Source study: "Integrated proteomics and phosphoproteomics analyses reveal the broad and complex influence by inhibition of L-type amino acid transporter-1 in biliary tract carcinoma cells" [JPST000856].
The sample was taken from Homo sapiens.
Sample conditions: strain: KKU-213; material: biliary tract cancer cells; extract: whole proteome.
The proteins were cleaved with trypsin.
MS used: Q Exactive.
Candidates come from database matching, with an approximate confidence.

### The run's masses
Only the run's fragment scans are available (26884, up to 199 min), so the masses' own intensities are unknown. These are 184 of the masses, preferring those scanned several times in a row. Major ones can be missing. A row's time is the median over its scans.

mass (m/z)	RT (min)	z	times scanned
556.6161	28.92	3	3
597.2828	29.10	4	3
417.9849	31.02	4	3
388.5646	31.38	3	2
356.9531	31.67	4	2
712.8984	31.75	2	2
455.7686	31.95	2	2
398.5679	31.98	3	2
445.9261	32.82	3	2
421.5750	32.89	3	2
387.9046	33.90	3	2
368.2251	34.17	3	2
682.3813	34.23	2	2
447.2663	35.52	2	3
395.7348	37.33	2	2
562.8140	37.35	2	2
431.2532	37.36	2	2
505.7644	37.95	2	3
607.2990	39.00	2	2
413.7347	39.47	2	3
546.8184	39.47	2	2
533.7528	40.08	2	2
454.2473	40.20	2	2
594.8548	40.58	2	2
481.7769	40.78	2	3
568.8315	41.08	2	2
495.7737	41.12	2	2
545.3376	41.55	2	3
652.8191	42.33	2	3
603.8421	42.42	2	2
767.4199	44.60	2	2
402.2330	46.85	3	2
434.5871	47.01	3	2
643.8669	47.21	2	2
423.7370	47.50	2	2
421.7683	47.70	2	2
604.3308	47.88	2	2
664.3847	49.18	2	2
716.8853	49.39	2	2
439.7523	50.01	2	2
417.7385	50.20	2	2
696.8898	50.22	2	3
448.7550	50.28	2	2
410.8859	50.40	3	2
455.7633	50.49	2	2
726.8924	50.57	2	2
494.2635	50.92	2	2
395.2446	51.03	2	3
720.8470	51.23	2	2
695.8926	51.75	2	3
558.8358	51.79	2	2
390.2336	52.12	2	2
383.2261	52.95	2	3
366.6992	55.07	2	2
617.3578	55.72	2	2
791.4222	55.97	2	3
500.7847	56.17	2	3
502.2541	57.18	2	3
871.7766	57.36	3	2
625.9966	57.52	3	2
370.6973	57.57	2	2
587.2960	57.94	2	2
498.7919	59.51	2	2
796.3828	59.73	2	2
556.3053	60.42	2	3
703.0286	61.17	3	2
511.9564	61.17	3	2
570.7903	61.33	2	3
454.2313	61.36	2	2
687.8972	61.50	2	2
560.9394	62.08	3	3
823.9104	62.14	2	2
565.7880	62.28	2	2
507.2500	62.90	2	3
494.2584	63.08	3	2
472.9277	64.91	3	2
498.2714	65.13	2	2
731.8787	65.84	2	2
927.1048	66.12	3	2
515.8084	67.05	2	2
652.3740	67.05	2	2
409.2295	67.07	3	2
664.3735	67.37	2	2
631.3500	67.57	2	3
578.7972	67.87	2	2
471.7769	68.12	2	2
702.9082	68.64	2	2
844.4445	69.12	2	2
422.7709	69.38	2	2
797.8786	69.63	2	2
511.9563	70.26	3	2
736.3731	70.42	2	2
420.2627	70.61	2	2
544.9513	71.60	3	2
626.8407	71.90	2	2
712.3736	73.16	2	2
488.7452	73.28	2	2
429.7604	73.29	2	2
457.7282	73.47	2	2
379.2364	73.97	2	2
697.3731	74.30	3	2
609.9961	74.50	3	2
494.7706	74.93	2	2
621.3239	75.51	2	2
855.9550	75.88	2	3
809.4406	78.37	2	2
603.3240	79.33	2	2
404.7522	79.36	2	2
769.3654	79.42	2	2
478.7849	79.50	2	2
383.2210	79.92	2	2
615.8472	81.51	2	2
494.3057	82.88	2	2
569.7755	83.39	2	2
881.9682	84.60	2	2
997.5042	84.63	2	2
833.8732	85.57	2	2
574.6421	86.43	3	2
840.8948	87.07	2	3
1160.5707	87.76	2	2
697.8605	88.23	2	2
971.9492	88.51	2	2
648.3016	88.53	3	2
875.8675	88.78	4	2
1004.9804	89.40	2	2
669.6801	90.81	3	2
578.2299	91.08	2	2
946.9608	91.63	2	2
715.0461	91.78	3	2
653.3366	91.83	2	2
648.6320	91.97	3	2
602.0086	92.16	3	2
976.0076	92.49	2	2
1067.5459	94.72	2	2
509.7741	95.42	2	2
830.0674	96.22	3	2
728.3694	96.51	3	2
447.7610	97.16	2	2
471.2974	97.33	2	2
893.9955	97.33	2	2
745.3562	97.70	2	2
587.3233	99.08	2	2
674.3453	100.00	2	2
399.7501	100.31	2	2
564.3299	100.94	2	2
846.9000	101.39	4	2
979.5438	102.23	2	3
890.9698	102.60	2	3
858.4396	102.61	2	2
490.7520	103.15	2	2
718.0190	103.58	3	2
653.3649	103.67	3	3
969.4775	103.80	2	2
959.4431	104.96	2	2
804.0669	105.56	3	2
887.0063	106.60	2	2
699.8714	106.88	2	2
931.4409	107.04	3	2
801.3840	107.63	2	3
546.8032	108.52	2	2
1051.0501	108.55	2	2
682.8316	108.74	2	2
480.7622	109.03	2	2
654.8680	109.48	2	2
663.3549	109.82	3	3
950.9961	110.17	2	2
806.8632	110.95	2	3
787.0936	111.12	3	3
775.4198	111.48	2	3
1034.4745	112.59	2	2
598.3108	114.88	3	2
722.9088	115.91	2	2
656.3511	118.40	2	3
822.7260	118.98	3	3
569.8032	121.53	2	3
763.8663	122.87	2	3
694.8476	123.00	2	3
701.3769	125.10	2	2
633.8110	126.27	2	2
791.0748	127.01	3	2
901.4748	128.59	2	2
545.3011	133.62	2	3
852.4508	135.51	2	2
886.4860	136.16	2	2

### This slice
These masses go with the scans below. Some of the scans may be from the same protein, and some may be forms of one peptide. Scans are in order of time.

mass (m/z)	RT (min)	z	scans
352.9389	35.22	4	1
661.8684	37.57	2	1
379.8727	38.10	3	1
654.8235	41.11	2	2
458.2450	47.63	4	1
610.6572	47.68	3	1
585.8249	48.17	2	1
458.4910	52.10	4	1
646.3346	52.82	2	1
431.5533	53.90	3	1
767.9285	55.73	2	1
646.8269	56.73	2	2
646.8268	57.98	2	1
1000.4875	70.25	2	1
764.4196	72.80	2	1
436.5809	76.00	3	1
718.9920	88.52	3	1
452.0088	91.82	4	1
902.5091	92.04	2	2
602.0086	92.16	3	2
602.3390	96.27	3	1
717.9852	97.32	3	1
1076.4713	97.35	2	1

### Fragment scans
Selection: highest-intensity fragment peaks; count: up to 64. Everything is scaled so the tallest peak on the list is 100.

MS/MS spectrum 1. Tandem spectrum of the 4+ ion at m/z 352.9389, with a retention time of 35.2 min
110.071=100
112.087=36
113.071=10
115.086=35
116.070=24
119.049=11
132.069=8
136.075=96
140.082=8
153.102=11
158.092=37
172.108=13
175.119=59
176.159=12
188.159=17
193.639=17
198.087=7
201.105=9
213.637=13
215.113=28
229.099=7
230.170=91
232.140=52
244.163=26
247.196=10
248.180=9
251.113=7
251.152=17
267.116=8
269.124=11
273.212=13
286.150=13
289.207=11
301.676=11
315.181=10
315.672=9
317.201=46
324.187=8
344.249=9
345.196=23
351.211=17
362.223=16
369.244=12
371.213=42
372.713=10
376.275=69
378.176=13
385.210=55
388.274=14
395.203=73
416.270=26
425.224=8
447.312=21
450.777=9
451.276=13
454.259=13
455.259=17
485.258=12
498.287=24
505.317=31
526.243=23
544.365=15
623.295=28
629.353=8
Call: [TMT6plex]-DRERPMYGR (near certain, 99%)
Ions assigned:
imm. Y 136.075
cleaved tag 230.170
y(3) 395.203
y(1) 175.119
b(4)-NH3++ 385.210
y(2) 232.140
a(1) 317.201
y(1)-NH3 158.092
imm. R-NH3 112.087
y(2)-NH3 215.113
y(5) 623.295
y(4) 526.243
b(1) 345.196
b(2)++ 251.152
y(3)-NH3 378.176
b(3)++ 315.672

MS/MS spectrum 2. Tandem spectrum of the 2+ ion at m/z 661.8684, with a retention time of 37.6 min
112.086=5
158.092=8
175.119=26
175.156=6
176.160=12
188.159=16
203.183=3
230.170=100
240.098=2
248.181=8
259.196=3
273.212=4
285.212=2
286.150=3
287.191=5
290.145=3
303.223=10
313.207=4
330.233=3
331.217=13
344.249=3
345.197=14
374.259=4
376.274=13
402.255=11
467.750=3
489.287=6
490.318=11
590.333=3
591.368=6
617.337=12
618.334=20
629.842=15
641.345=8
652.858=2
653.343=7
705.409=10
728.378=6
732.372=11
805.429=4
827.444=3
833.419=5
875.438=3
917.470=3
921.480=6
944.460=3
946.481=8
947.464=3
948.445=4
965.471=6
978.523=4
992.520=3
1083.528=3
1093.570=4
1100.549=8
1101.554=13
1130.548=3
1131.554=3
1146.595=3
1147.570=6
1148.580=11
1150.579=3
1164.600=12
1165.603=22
Call: [TMT6plex]-TASENTNK[TMT6plex] (near certain, 99%)
Ions assigned:
cleaved tag 230.170
b(4) 618.334
b(1) 331.217
y(1) 376.274
b(5) 732.372
b(2) 402.255
y(2) 490.318
y(4) 705.409
a(1) 303.223
y(6) 921.480
y(3) 591.368
b(3) 489.287
b(6) 833.419
a(2) 374.259
a(6) 805.429
y(7) 992.520
a(4) 590.333
b(7) 947.464
p-H2O++ 652.858

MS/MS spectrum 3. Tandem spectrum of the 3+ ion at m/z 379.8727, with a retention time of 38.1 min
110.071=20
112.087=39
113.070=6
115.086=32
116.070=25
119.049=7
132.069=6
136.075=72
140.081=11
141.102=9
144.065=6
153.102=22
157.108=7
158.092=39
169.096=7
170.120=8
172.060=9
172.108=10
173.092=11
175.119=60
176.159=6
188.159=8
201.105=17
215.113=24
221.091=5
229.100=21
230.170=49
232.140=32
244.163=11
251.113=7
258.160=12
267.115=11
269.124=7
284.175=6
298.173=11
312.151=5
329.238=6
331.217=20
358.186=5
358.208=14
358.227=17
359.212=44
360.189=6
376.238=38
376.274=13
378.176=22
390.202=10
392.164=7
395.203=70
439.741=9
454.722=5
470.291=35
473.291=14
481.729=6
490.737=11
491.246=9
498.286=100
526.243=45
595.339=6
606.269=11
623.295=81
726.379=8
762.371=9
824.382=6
Compared with scan 1, this peptide measures about 271.13 Da lighter. Shared peaks include that scan's y(1), y(2), y(3), y(4) and y(5).
Call: [TMT6plex]-ERPMYGR (near certain, 99%)
Ions assigned:
b(2)-NH3 498.286
y(5) 623.295
imm. Y 136.075
y(3) 395.203
y(1) 175.119
cleaved tag 230.170
y(4) 526.243
b(1) 359.212
imm. R-NH3 112.087
y(1)-NH3 158.092
y(2) 232.140
y(2)-NH3 215.113
y(3)-NH3 378.176
internal-PM 229.100
a(1) 331.217
internal-PM-CO 201.105
b(2)++ 258.160
y(5)-NH3 606.269
b(3)-NH3++ 298.173
y(6)++ 390.202
y(6)-NH3 762.371
b(4)-NH3 726.379
internal-PMY 392.164
y(1)-H2O 157.108
b(3)-NH3 595.339
internal-YG 221.091
y(5)++ 312.151

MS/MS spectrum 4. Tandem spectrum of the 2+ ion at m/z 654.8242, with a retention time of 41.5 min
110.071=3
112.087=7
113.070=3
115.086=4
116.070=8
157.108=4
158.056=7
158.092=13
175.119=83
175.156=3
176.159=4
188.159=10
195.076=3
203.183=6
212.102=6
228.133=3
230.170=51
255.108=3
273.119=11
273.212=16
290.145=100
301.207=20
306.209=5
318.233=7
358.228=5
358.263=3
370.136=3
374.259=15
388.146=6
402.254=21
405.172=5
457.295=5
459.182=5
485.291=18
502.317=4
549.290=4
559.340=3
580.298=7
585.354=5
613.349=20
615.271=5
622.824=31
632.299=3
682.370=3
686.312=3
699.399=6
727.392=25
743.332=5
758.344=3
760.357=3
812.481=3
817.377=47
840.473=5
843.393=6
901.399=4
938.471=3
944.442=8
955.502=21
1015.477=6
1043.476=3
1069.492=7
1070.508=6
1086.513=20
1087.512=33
Call: [TMT6plex]-ATM[Oxidation]QNLN[Deamidated]DR (near certain, 99%)
Ions assigned:
y(2) 290.145
y(1) 175.119
cleaved tag 230.170
p-CH4SO++ 622.824
b(5)-CH4SO 727.392
b(2) 402.254
b(7)-CH4SO 955.502
b(4)-CH4SO 613.349
b(1) 301.207
b(3)-CH4SO 485.291
a(1) 273.212
a(2) 374.259
y(1)-NH3 158.092
y(2)-NH3 273.119
y(8)-CH4SO 944.442
imm. R-NH3 112.087
y(3)-NH3 388.146
y(7)-CH4SO 843.393
b(6)-CH4SO 840.473
y(3) 405.172
y(5)-NH3 615.271
y(6)-NH3 743.332
y(1)-H2O 157.108
b(3) 549.290
y(5) 632.299
y(6) 760.357
internal-NL 228.133

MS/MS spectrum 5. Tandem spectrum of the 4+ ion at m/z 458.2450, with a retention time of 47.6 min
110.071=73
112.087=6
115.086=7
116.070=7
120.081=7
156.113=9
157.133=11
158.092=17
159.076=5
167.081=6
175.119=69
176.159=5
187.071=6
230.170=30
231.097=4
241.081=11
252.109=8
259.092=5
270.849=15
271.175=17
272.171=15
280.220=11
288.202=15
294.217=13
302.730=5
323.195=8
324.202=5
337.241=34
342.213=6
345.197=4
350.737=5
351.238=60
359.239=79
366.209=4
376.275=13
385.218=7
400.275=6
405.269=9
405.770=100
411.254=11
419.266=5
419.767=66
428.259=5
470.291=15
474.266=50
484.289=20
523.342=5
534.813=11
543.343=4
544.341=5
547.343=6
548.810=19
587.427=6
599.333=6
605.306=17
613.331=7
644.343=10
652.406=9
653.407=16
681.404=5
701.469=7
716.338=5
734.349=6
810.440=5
Call: [TMT6plex]-K[TMT6plex]NHEEEMN[Deamidated]ALR (near certain, 99%)
Ions assigned:
y(3) 359.239
imm. H 110.071
y(1) 175.119
b(3)++ 419.767
b(2)++ 351.238
y(4) 474.266
cleaved tag 230.170
b(4)++ 484.289
b(5)++ 548.810
y(2)-NH3 271.175
y(5) 605.306
y(1)-NH3 158.092
y(2) 288.202
b(1)++ 294.217
b(3)-NH3++ 411.254
internal-EE-H2O 241.081
b(4)+++ 323.195
internal-NH 252.109
b(6)++ 613.331
b(2) 701.469
b(1) 587.427
imm. R-NH3 112.087
y(3)-NH3 342.213
internal-N[Deamidated]A 187.071
y(6) 734.349
internal-EE 259.092
internal-N[Deamidated]A-CO 159.076
y(6)-H2O 716.338
b(5)+++ 366.209
internal-EE-CO 231.097

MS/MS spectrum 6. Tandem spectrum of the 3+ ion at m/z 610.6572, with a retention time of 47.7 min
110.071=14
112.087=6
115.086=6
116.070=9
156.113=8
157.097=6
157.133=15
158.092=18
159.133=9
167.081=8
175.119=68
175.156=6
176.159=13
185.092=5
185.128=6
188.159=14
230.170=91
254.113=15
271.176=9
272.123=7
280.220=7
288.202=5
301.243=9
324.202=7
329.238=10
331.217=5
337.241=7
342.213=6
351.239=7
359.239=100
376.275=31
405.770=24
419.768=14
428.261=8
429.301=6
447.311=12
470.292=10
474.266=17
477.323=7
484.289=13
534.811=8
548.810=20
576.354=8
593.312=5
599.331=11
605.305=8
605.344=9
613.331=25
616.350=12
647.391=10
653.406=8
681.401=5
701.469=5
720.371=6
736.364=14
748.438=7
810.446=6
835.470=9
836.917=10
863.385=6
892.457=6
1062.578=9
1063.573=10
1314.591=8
Same neutral mass as scan 5, at another charge and at about the same time. Recurring here: that scan's b(4)++, b(5)++, b(6)++, y(1), y(2), y(3), y(4) and y(5).
Call: [TMT6plex]-K[TMT6plex]NHEEEMN[Deamidated]ALR (near certain, 99%)
Ions assigned:
y(3) 359.239
cleaved tag 230.170
y(1) 175.119
b(6)++ 613.331
b(5)++ 548.810
y(1)-NH3 158.092
y(4) 474.266
internal-AL-CO 157.133
b(8)++ 736.364
b(3)++ 419.768
imm. H 110.071
b(4)++ 484.289
y(2)-NH3 271.176
y(5) 605.305
b(2)++ 351.239
internal-AL 185.128
y(7) 863.385
imm. R-NH3 112.087
y(3)-NH3 342.213
b(2) 701.469
y(2) 288.202

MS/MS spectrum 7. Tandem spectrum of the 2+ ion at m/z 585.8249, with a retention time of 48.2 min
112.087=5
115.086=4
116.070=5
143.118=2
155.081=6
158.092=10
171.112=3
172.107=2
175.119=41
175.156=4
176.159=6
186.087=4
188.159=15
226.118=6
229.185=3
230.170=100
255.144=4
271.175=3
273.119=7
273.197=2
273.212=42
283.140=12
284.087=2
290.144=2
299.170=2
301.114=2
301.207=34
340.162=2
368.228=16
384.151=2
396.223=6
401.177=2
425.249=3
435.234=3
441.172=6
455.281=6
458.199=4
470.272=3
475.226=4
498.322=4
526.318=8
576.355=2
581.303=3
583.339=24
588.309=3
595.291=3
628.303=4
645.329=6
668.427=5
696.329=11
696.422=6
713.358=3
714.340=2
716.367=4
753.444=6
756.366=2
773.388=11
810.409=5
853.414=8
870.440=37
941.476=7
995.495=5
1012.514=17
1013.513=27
Call: [TMT6plex]-APGAGLGQDR (near certain, 99%)
Ions assigned:
cleaved tag 230.170
a(1) 273.212
y(1) 175.119
y(9) 870.440
b(1) 301.207
b(5) 583.339
internal-PGAG 283.140
y(8) 773.388
y(1)-NH3 158.092
y(9)-NH3 853.414
b(4) 526.318
y(2)-NH3 273.119
internal-PG 155.081
internal-PGA 226.118
b(7) 753.444
b(6) 696.422
b(3) 455.281
y(6) 645.329
internal-PGAGL 396.223
imm. R-NH3 112.087
a(6) 668.427
y(4) 475.226
a(4) 498.322
y(7) 716.367
internal-GQ 186.087
y(4)-NH3 458.199
y(6)-NH3 628.303
internal-GL 171.112
y(5) 588.309
y(8)-NH3 756.366
internal-GQD 301.114
internal-GL-CO 143.118
y(2) 290.144
internal-LGQ 299.170
y(3)-NH3 401.177

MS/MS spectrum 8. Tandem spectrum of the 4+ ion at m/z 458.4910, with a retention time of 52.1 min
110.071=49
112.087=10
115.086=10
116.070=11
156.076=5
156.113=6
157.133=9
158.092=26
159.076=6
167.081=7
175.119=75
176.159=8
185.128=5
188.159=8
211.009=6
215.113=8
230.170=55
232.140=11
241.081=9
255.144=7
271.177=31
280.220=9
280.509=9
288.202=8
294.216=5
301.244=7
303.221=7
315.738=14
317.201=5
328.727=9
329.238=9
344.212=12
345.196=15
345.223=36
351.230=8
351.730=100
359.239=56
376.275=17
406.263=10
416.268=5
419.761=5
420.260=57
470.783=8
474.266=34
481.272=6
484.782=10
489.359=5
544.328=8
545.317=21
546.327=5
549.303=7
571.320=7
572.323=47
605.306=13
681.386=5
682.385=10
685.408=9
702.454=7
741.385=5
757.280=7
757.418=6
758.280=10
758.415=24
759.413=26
Relative to scan 5, this peptide measures about 0.98 Da heavier. Shared peaks include that scan's b(1)++, y(1), y(2), y(3), y(4) and y(5). Shifted by that mass, divided by the ion's charge: that scan's b(2) to 702.454, b(2)++ to 351.730, b(3)++ to 420.260, b(4)++ to 484.782, b(5)++ to 549.303.
Call: [TMT6plex]-K[TMT6plex]N[Deamidated]HEEEMN[Deamidated]ALR (near certain, 99%)
Ions assigned:
b(2)++ 351.730
y(1) 175.119
b(3)++ 420.260
y(3) 359.239
cleaved tag 230.170
imm. H 110.071
y(4) 474.266
y(2)-NH3 271.177
y(1)-NH3 158.092
y(5) 605.306
imm. R-NH3 112.087
b(4)++ 484.782
internal-AL-CO 157.133
b(3)+++ 280.509
y(2) 288.202
b(5)++ 549.303
b(2) 702.454
b(1)++ 294.216
internal-AL 185.128

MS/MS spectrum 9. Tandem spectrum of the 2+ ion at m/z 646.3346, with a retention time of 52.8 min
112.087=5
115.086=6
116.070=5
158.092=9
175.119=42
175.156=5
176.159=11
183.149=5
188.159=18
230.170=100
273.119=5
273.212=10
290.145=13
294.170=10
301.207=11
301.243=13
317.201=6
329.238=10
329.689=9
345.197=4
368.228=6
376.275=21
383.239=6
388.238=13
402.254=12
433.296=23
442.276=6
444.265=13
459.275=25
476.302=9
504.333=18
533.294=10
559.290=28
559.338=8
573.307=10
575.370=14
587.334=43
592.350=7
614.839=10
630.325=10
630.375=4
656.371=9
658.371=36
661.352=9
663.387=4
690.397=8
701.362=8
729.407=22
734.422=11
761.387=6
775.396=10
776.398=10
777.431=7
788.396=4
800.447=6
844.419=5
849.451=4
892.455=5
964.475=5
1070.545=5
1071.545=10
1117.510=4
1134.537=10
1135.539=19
Relative to scan 4, this peptide measures about 16.98 Da lighter. The peaks in common include that scan's b(1), b(2), y(1) and y(2).
Call: [TMT6plex]-ATMQNLNDR (near certain, 99%)
Ions assigned:
cleaved tag 230.170
y(1) 175.119
y(2) 290.145
b(2) 402.254
b(1) 301.207
b(3) 533.294
a(1) 273.212
b(5) 775.396
b(4) 661.352
y(1)-NH3 158.092
y(2)-NH3 273.119
imm. R-NH3 112.087

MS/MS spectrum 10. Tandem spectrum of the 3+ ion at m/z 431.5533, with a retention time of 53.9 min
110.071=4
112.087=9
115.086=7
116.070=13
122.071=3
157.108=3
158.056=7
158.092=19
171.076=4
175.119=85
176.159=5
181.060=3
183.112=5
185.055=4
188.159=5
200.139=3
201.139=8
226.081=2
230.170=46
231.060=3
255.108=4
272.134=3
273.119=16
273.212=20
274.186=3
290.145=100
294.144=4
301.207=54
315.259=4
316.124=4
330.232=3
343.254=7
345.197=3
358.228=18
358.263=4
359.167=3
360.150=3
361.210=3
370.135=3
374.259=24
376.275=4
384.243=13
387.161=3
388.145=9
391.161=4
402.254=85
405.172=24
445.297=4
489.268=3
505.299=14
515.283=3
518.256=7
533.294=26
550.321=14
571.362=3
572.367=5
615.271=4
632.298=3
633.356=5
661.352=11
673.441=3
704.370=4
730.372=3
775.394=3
Relative to scan 9, this peptide measures about 0.98 Da heavier. The peaks in common include scan 9's b(1), b(2), b(3), b(4), b(5), y(1) and y(2).
Call: [TMT6plex]-ATMQNLN[Deamidated]DR (near certain, 99%)
Ions assigned:
y(2) 290.145
b(2) 402.254
y(1) 175.119
b(1) 301.207
cleaved tag 230.170
b(3) 533.294
y(3) 405.172
a(2) 374.259
a(1) 273.212
y(1)-NH3 158.092
y(2)-NH3 273.119
a(3) 505.299
b(2)-H2O 384.243
b(4) 661.352
y(3)-NH3 388.145
imm. R-NH3 112.087
y(4) 518.256
a(4) 633.356
y(5)-NH3 615.271
b(3)-H2O 515.283
y(5) 632.298
b(5) 775.394
y(3)-H2O 387.161
y(1)-H2O 157.108
y(2)-H2O 272.134
internal-N[Deamidated]D 231.060

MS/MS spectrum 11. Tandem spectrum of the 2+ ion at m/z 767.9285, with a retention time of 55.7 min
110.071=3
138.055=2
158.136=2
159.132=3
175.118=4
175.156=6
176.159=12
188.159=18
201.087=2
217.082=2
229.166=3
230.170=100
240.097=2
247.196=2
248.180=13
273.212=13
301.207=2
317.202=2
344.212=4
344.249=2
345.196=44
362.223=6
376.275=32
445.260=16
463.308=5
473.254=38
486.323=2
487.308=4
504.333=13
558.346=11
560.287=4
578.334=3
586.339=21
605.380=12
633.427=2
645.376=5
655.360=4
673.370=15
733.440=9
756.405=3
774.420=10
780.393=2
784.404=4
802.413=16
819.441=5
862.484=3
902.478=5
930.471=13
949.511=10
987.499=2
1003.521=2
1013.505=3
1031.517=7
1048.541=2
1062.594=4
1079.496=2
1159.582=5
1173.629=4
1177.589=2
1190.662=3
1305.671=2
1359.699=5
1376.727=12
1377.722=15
Call: [TMT6plex]-DQLSEQTQK[TMT6plex] (near certain, 99%)
Ions assigned:
cleaved tag 230.170
b(1) 345.196
b(2) 473.254
y(1) 376.275
b(3) 586.339
b(5) 802.413
a(2) 445.260
b(4) 673.370
y(2) 504.333
b(6) 930.471
y(3) 605.380
a(3) 558.346
y(6) 949.511
a(5) 774.420
y(4) 733.440
b(7) 1031.517
a(4) 645.376
b(8) 1159.582
a(6) 902.478
y(7) 1062.594
y(8)-NH3 1173.629
y(2)-NH3 487.308
b(5)-H2O 784.404
b(4)-H2O 655.360
y(8) 1190.662
b(7)-H2O 1013.505
y(5) 862.484
a(1) 317.202
y(2)-H2O 486.323
a(7) 1003.521
internal-SE 217.082

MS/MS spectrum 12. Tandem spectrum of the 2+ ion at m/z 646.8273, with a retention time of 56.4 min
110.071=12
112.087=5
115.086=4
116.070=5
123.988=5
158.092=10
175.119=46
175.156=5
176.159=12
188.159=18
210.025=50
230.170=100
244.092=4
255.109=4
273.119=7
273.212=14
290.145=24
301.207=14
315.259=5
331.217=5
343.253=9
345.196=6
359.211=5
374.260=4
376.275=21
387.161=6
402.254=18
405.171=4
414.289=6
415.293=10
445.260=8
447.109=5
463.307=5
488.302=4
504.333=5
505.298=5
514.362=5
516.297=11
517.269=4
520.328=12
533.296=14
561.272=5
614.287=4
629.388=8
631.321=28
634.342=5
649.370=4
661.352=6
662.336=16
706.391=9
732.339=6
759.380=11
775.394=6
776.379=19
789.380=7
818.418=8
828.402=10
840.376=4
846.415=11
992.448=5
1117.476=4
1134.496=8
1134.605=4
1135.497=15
The same neutral mass as scan 10, at another charge, but 2 min later. A modification may sit on another residue here, which would move the fragments between the two sites. Recurring here: that scan's b(1), b(2), b(3), y(1) and y(2).
Call: [TMT6plex]-ATMQ[Deamidated]NLNDR (very likely, 95%)
Ions assigned:
cleaved tag 230.170
y(1) 175.119
y(2) 290.145
b(5) 776.379
b(2) 402.254
b(4) 662.336
b(3) 533.296
b(1) 301.207
a(1) 273.212
y(1)-NH3 158.092
y(2)-NH3 273.119
y(3)-NH3 387.161
imm. R-NH3 112.087
a(4) 634.342
a(3) 505.298
y(8) 992.448
y(5)-NH3 614.287
y(4) 517.269
a(2) 374.260

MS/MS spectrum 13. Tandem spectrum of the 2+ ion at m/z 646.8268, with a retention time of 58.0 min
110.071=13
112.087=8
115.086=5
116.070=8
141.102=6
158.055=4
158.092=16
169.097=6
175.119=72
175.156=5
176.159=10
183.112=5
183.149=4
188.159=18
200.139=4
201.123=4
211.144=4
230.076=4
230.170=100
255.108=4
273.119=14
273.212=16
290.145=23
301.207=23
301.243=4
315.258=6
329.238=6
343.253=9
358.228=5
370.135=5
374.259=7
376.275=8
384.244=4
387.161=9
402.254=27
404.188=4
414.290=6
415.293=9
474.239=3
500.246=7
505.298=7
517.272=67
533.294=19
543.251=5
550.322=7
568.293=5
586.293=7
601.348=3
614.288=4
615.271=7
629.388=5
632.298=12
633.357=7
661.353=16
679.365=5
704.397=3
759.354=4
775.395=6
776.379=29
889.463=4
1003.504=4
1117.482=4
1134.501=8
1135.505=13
Same neutral mass as scan 10, at another charge, but 4 min later. A modification may sit on another residue here, which would move the fragments between the two sites. The peaks in common include that scan's b(1), b(2), b(3), b(4), y(1), y(2) and y(5).
Call: [TMT6plex]-ATMQN[Deamidated]LNDR (near certain, 99%)
Ions assigned:
cleaved tag 230.170
y(1) 175.119
y(4) 517.272
b(5) 776.379
b(2) 402.254
b(1) 301.207
y(2) 290.145
b(3) 533.294
b(4) 661.353
a(1) 273.212
y(1)-NH3 158.092
y(2)-NH3 273.119
y(5) 632.298
y(3)-NH3 387.161
imm. R-NH3 112.087
y(5)-NH3 615.271
a(3) 505.298
a(4) 633.357
a(2) 374.259
y(4)-NH3 500.246
internal-ND 230.076
b(2)-H2O 384.244
y(5)-H2O 614.288
b(5)-NH3 759.354
y(3) 404.188
b(6) 889.463
b(7) 1003.504

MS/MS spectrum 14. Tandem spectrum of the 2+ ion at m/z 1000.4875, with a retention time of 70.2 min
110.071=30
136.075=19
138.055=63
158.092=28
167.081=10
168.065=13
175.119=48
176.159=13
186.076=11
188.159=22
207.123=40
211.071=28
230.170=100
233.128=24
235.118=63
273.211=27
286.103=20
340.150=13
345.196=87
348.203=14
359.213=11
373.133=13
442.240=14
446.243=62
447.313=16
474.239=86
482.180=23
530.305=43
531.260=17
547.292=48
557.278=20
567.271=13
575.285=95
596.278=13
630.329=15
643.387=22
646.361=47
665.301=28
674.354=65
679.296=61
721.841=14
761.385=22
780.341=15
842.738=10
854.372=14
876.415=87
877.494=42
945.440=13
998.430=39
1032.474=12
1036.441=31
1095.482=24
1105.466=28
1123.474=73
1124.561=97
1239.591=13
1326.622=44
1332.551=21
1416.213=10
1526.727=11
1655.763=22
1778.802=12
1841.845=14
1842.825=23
Call: [TMT6plex]-DETVSDC[Carbamidomethyl]SPHIANIGR (near certain, 99%)
Ions assigned:
cleaved tag 230.170
y(10) 1124.561
b(3) 575.285
b(6) 876.415
b(1) 345.196
b(2) 474.239
b(8) 1123.474
b(4) 674.354
internal-PH 235.118
a(2) 446.243
b(10)++ 679.296
a(3) 547.292
y(1) 175.119
a(4) 646.361
y(12) 1326.622
y(5) 530.305
y(8) 877.494
internal-PH-CO 207.123
b(7) 1036.441
imm. H 110.071
b(8)-H2O 1105.466
y(1)-NH3 158.092
a(8) 1095.482
internal-C[Carbamidomethyl]SPH 482.180
y(6) 643.387
b(13) 1655.763
b(5) 761.385
b(3)-H2O 557.278
y(4)-NH3 442.240
internal-PHI 348.203
y(11) 1239.591
y(14) 1526.727

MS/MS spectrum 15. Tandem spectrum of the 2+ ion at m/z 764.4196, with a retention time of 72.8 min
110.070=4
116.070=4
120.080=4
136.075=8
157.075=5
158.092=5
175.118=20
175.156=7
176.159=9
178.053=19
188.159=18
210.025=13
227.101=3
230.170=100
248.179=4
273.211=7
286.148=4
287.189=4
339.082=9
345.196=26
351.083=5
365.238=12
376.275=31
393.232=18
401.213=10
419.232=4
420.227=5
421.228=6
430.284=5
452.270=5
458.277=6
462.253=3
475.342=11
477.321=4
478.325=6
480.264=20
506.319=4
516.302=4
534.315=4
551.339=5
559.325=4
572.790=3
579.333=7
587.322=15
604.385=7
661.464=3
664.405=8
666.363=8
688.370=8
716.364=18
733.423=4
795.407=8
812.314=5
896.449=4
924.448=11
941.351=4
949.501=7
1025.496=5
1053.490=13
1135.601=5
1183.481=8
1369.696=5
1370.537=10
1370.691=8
Call: [TMT6plex]-YSVSEEEVK[TMT6plex] (near certain, 99%)
Ions assigned:
cleaved tag 230.170
y(1) 376.275
b(2) 480.264
b(1) 393.232
b(7) 1053.490
a(1) 365.238
b(6) 924.448
y(2) 475.342
b(5) 795.407
imm. Y 136.075
b(4) 666.363
y(6) 949.501
b(3) 579.333
y(3) 604.385
y(8) 1135.601
a(2) 452.270
a(3) 551.339
a(7) 1025.496
y(4) 733.423
a(6) 896.449
b(2)-H2O 462.253

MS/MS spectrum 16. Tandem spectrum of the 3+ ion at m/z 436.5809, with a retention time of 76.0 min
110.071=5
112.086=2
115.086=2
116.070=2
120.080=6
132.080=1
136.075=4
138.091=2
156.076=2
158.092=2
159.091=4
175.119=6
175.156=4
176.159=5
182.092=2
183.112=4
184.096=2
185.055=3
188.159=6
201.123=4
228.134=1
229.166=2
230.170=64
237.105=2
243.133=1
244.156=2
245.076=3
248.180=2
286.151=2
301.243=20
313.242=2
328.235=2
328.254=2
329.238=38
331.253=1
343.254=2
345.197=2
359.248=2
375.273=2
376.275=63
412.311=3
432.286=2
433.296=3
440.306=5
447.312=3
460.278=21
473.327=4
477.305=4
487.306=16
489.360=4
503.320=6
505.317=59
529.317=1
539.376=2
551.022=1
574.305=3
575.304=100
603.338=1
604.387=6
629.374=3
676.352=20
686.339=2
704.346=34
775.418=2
Call: [TMT6plex]-VMDEVEK[TMT6plex] (near certain, 99%)
Ions assigned:
b(3) 575.304
cleaved tag 230.170
y(1) 376.275
y(2) 505.317
b(1) 329.238
b(4) 704.346
b(2) 460.278
a(4) 676.352
a(1) 301.243
y(2)-H2O 487.306
y(3) 604.387
internal-DE 245.076
y(2)-H2O++ 244.156
a(2) 432.286
y(1)-NH3 359.248
b(4)-H2O 686.339

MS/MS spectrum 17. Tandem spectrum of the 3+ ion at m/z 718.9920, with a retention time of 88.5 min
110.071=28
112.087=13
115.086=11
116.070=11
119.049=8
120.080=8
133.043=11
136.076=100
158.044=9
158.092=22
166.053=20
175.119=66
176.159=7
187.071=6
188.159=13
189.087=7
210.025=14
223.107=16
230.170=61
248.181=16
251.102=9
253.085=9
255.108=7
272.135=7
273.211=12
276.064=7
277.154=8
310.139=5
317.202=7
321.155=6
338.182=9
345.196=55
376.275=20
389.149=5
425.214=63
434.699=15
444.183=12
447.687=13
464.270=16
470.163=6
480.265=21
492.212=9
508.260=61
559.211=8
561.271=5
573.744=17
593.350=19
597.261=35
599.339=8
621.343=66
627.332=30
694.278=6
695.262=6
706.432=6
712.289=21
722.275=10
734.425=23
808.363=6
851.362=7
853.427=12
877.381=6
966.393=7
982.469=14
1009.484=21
Call: [TMT6plex]-DYLLC[Carbamidomethyl]DYN[Deamidated]RDGDSYR (near certain, 99%)
Ions assigned:
imm. Y 136.076
b(3) 621.343
y(1) 175.119
y(3) 425.214
cleaved tag 230.170
b(2) 508.260
b(1) 345.196
y(5) 597.261
b(4) 734.425
y(1)-NH3 158.092
b(6) 1009.484
a(2) 480.265
y(6) 712.289
a(3) 593.350
y(9)++ 573.744
internal-SY-CO 223.107
y(7)++ 434.699
imm. R-NH3 112.087
internal-N[Deamidated]RDG 444.183
imm. C(cam) 133.043
y(8)++ 492.212
y(2) 338.182
internal-SY 251.102
internal-YL 277.154
internal-N[Deamidated]R 272.135
y(7)-NH3 851.362
internal-C[Carbamidomethyl]D 276.064
a(1) 317.202
y(8)-NH3 966.393
y(2)-NH3 321.155
a(4) 706.432
y(6)-NH3 695.262
b(11)++ 808.363
y(6)-H2O 694.278
internal-LC[Carbamidomethyl]D 389.149

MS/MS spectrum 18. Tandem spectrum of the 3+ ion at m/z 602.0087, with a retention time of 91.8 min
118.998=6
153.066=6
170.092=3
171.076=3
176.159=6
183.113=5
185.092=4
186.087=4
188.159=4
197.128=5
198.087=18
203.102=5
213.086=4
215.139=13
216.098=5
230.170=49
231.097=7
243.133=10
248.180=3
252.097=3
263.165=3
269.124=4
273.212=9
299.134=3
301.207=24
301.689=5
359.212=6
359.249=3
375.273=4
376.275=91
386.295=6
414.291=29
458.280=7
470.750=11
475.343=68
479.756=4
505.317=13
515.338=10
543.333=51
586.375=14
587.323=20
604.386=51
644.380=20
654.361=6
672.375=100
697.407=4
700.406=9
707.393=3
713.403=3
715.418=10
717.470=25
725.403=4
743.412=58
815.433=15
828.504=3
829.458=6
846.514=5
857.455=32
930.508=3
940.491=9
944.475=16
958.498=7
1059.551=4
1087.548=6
Call: [TMT6plex]-ALEEANTELEVK[TMT6plex] (near certain, 99%)
Ions assigned:
b(4) 672.375
y(1) 376.275
y(2) 475.343
b(5) 743.412
y(3) 604.386
b(3) 543.333
cleaved tag 230.170
b(6) 857.455
b(2) 414.291
y(4) 717.470
b(1) 301.207
a(4) 644.380
internal-NT-H2O 198.087
y(3)-H2O 586.375
internal-LE-CO 215.139
a(3) 515.338
internal-LE 243.133
a(5) 715.418
b(7)-H2O 940.491
a(1) 273.212
b(7) 958.498
internal-TE 231.097
b(8) 1087.548
a(6) 829.458
b(4)-H2O 654.361
a(2) 386.295
y(5) 846.514
internal-NT 216.098
internal-TE-CO 203.102
internal-TE-H2O 213.086
a(8) 1059.551
b(5)-H2O 725.403
internal-AN 186.087
a(7) 930.508
y(5)-H2O 828.504
y(1)-NH3 359.249

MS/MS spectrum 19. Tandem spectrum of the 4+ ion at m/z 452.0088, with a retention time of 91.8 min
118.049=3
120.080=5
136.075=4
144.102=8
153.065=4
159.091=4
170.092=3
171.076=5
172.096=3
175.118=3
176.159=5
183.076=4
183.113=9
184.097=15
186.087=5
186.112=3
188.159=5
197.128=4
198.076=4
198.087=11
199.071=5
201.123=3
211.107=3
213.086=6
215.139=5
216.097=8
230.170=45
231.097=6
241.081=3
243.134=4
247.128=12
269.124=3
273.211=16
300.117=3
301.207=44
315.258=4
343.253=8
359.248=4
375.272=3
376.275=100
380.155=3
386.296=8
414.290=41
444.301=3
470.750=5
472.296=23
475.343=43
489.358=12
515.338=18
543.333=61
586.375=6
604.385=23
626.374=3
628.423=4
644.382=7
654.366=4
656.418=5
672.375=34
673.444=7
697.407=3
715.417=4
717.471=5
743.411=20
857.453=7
Call: [TMT6plex]-ALEEANTELEVK[TMT6plex] at M+1 (near certain, 99%)
Ions assigned:
y(1) 376.275
b(3) 543.333
cleaved tag 230.170
b(1) 301.207
y(2) 475.343
b(2) 414.290
b(4) 672.375
y(3) 604.385
b(5) 743.411
a(3) 515.338
a(1) 273.211
internal-NT-H2O 198.087
internal-NT 216.097
a(2) 386.296
b(6) 857.453
a(4) 644.382
y(3)-H2O 586.375
internal-TE-H2O 213.086
internal-TE 231.097
y(4) 717.471
internal-LE-CO 215.139
internal-AN 186.087
internal-LE 243.134
a(5) 715.417
b(4)-H2O 654.366
y(1)-NH3 359.248

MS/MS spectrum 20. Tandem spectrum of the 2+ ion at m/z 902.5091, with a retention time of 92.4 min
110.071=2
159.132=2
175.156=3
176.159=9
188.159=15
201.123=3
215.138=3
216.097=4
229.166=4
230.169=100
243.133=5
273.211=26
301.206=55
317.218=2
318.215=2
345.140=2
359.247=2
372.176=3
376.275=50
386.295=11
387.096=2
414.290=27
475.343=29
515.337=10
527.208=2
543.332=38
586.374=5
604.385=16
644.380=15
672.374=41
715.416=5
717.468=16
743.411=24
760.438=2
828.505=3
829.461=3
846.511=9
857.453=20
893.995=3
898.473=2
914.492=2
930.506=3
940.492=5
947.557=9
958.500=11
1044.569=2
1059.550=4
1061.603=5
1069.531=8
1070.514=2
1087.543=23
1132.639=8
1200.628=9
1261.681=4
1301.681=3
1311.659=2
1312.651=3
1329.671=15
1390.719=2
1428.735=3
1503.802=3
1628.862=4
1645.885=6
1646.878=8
Same neutral mass as scan 18, in a different charge state. Shared peaks include that scan's b(6), b(7), b(8), y(1), y(2), y(3), y(4) and y(5).
Call: [TMT6plex]-ALEEANTELEVK[TMT6plex] (near certain, 99%)
Ions assigned:
cleaved tag 230.169
b(1) 301.206
y(1) 376.275
b(4) 672.374
b(3) 543.332
y(2) 475.343
b(2) 414.290
a(1) 273.211
b(5) 743.411
b(8) 1087.543
b(6) 857.453
y(3) 604.385
y(4) 717.468
a(4) 644.380
b(10) 1329.671
a(2) 386.295
b(7) 958.500
a(3) 515.337
b(9) 1200.628
y(6) 947.557
y(5) 846.511
b(8)-H2O 1069.531
y(8) 1132.639
a(5) 715.416
y(3)-H2O 586.374
internal-LE 243.133
y(7) 1061.603
b(7)-H2O 940.492
a(8) 1059.550
y(9) 1261.681
internal-NT 216.097
y(11) 1503.802
a(7) 930.506
a(6) 829.461
b(11) 1428.735
y(5)-H2O 828.505
b(10)-NH3 1312.651
a(10) 1301.681
internal-LEE 372.176
internal-LE-CO 215.138
p-NH3++ 893.995
y(1)-NH3 359.247
b(8)-NH3 1070.514
y(7)-NH3 1044.569
internal-NTE 345.140
y(10) 1390.719
b(10)-H2O 1311.659

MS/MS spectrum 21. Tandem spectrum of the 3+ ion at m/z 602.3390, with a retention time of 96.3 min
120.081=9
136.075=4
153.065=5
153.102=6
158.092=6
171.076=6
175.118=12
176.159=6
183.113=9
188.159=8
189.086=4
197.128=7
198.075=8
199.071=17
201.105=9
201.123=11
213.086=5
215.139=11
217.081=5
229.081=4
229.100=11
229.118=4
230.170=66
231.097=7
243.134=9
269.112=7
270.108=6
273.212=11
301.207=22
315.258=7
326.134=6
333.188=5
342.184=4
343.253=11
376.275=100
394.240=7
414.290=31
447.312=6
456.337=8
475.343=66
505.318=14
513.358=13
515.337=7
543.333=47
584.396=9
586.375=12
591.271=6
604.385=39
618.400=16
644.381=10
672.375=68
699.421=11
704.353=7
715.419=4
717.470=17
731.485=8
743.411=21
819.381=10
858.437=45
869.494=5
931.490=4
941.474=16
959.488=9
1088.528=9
Against scan 18, the neutral mass is about 0.99 Da heavier. The peaks in common include that scan's b(2), b(3), b(4), b(5), y(1), y(2), y(3) and y(4). Moved by the same mass: that scan's b(6) to 858.437, b(7) to 959.488, b(8) to 1088.528.
Call: [TMT6plex]-ALEEAN[Deamidated]TELEVK[TMT6plex] (near certain, 99%)
Ions assigned:
y(1) 376.275
b(4) 672.375
cleaved tag 230.170
y(2) 475.343
b(3) 543.333
b(6) 858.437
y(3) 604.385
b(2) 414.290
b(1) 301.207
b(5) 743.411
internal-N[Deamidated]T-H2O 199.071
y(4) 717.470
b(7)-H2O 941.474
y(3)-H2O 586.375
internal-EV-CO 201.123
a(1) 273.212
internal-LE-CO 215.139
a(4) 644.381
b(8) 1088.528
b(7) 959.488
internal-LE 243.134
internal-TE 231.097
a(3) 515.337
internal-N[Deamidated]T 217.081
internal-TE-H2O 213.086
a(7) 931.490
a(5) 715.419
internal-EV 229.118
internal-N[Deamidated]T-CO 189.086

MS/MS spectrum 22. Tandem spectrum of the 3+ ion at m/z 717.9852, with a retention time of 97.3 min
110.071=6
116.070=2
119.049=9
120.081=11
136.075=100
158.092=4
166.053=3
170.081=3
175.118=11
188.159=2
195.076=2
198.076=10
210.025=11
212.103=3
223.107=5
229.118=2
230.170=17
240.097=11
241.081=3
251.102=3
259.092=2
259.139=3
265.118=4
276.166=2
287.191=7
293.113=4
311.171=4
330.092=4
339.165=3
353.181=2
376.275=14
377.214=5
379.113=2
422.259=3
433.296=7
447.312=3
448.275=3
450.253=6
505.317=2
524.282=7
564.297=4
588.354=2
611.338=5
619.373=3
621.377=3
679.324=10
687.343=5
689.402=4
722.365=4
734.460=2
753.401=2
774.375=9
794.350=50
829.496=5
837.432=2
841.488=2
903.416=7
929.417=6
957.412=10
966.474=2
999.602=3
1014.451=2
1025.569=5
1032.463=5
Call: [TMT6plex]-GYNDDYYEESYFTTR (near certain, 99%)
Ions assigned:
imm. Y 136.075
b(5) 794.350
cleaved tag 230.170
y(1) 175.118
imm. F 120.081
b(6) 957.412
b(4) 679.324
y(6) 774.375
y(4) 524.282
y(7) 903.416
b(1) 287.191
b(2) 450.253
a(6) 929.417
y(8) 1032.463
y(5) 687.343
internal-SY-CO 223.107
y(3) 377.214
b(3) 564.297
internal-YE 293.113
internal-YE-CO 265.118
y(1)-NH3 158.092
a(2) 422.259
y(2)-NH3 259.139
internal-EE-H2O 241.081
internal-SY 251.102
y(8)-H2O 1014.451
y(2) 276.166
internal-EE 259.092

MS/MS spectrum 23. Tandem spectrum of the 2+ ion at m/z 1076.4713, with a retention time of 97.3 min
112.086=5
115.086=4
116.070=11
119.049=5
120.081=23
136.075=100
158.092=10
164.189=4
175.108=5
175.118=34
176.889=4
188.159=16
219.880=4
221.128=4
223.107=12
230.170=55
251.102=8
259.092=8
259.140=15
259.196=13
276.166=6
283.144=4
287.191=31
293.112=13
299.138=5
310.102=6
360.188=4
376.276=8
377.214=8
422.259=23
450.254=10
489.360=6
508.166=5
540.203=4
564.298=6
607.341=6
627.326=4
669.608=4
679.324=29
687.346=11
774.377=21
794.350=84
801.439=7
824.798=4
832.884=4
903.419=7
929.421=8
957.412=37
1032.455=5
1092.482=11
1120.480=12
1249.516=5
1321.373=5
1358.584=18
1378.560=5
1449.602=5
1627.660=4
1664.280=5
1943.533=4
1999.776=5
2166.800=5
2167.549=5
The same neutral mass as scan 22, in a different charge state and at about the same time. Recurring here: that scan's b(6), y(1), y(2), y(3), y(5), y(6), y(7) and y(8).
Call: [TMT6plex]-GYNDDYYEESYFTTR (near certain, 99%)
Ions assigned:
imm. Y 136.075
b(5) 794.350
cleaved tag 230.170
b(6) 957.412
y(1) 175.118
b(1) 287.191
b(4) 679.324
imm. F 120.081
a(2) 422.259
y(6) 774.377
y(10) 1358.584
y(2)-NH3 259.140
a(1) 259.196
internal-YE 293.112
internal-SY-CO 223.107
b(7) 1120.480
y(5) 687.346
a(7) 1092.482
y(1)-NH3 158.092
b(2) 450.254
y(3) 377.214
internal-EE 259.092
internal-SY 251.102
a(6) 929.421
y(7) 903.419
y(2) 276.166
b(3) 564.298
b(9) 1378.560
y(8) 1032.455
b(8) 1249.516
internal-YNDD 508.166
imm. R-NH3 112.086
y(3)-NH3 360.188

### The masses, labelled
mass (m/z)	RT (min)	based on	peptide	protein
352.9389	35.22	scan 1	[TMT6plex]-DRERPMYGR	EMD
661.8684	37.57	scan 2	[TMT6plex]-TASENTNK[TMT6plex]	UACA
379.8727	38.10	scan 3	[TMT6plex]-ERPMYGR	EMD
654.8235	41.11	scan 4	[TMT6plex]-ATM[Oxidation]QNLN[Deamidated]DR	KRT17 (or a close relative), a contaminant
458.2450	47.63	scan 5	[TMT6plex]-K[TMT6plex]NHEEEMN[Deamidated]ALR	KRT17 (or a close relative), a contaminant
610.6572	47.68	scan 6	[TMT6plex]-K[TMT6plex]NHEEEMN[Deamidated]ALR	KRT17 (or a close relative), a contaminant
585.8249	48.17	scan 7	[TMT6plex]-APGAGLGQDR	EMD
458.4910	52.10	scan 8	[TMT6plex]-K[TMT6plex]N[Deamidated]HEEEMN[Deamidated]ALR	KRT17 (or a close relative), a contaminant
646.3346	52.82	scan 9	[TMT6plex]-ATMQNLNDR	KRT17 (or a close relative), a contaminant
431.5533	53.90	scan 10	[TMT6plex]-ATMQNLN[Deamidated]DR	KRT17 (or a close relative), a contaminant
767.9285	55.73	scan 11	[TMT6plex]-DQLSEQTQK[TMT6plex]	UACA
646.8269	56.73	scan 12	[TMT6plex]-ATMQ[Deamidated]NLNDR	KRT17 (or a close relative), a contaminant
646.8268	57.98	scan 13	[TMT6plex]-ATMQN[Deamidated]LNDR	KRT17 (or a close relative), a contaminant
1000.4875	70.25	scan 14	[TMT6plex]-DETVSDC[Carbamidomethyl]SPHIANIGR	CAPZB
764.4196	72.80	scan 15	[TMT6plex]-YSVSEEEVK[TMT6plex]	UACA
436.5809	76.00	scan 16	[TMT6plex]-VMDEVEK[TMT6plex]	LUC7L2
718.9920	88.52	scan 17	[TMT6plex]-DYLLC[Carbamidomethyl]DYN[Deamidated]RDGDSYR	CAPZB
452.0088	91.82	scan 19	[TMT6plex]-ALEEANTELEVK[TMT6plex] at M+1	KRT17 (or a close relative), a contaminant
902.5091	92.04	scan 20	[TMT6plex]-ALEEANTELEVK[TMT6plex]	KRT17 (or a close relative), a contaminant
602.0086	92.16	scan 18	[TMT6plex]-ALEEANTELEVK[TMT6plex]	KRT17 (or a close relative), a contaminant
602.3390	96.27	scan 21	[TMT6plex]-ALEEAN[Deamidated]TELEVK[TMT6plex]	KRT17 (or a close relative), a contaminant
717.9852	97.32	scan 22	[TMT6plex]-GYNDDYYEESYFTTR	EMD
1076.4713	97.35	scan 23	[TMT6plex]-GYNDDYYEESYFTTR	EMD

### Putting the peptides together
- Scans 1, 3, 7, 22 and 23: 4 peptides of Emerin (EMD, P50402). These scans cover residues 89-103, 149-157 and 212-221 of its 254 residues.
- Scans 2, 11 and 15: 3 peptides of Uveal autoantigen with coiled-coil domains and ankyrin repeats (UACA, Q9BZF9). These scans cover residues 254-261 and 1007-1024 of its 1416 residues.
- Scans 4, 5, 6, 8, 9, 10, 12, 13, 18, 19, 20 and 21: 3 peptides of Keratin, type I cytoskeletal 17 (KRT17, Q04695), a common contaminant. These scans cover residues 86-94, 104-115 and 220-230 of its 432 residues. 2 of the peptides could also come from a close relative.
- Scans 14 and 17: 2 peptides of F-actin-capping protein subunit beta (CAPZB, P47756). These scans cover residues 58-72 and 200-215 of its 272 residues.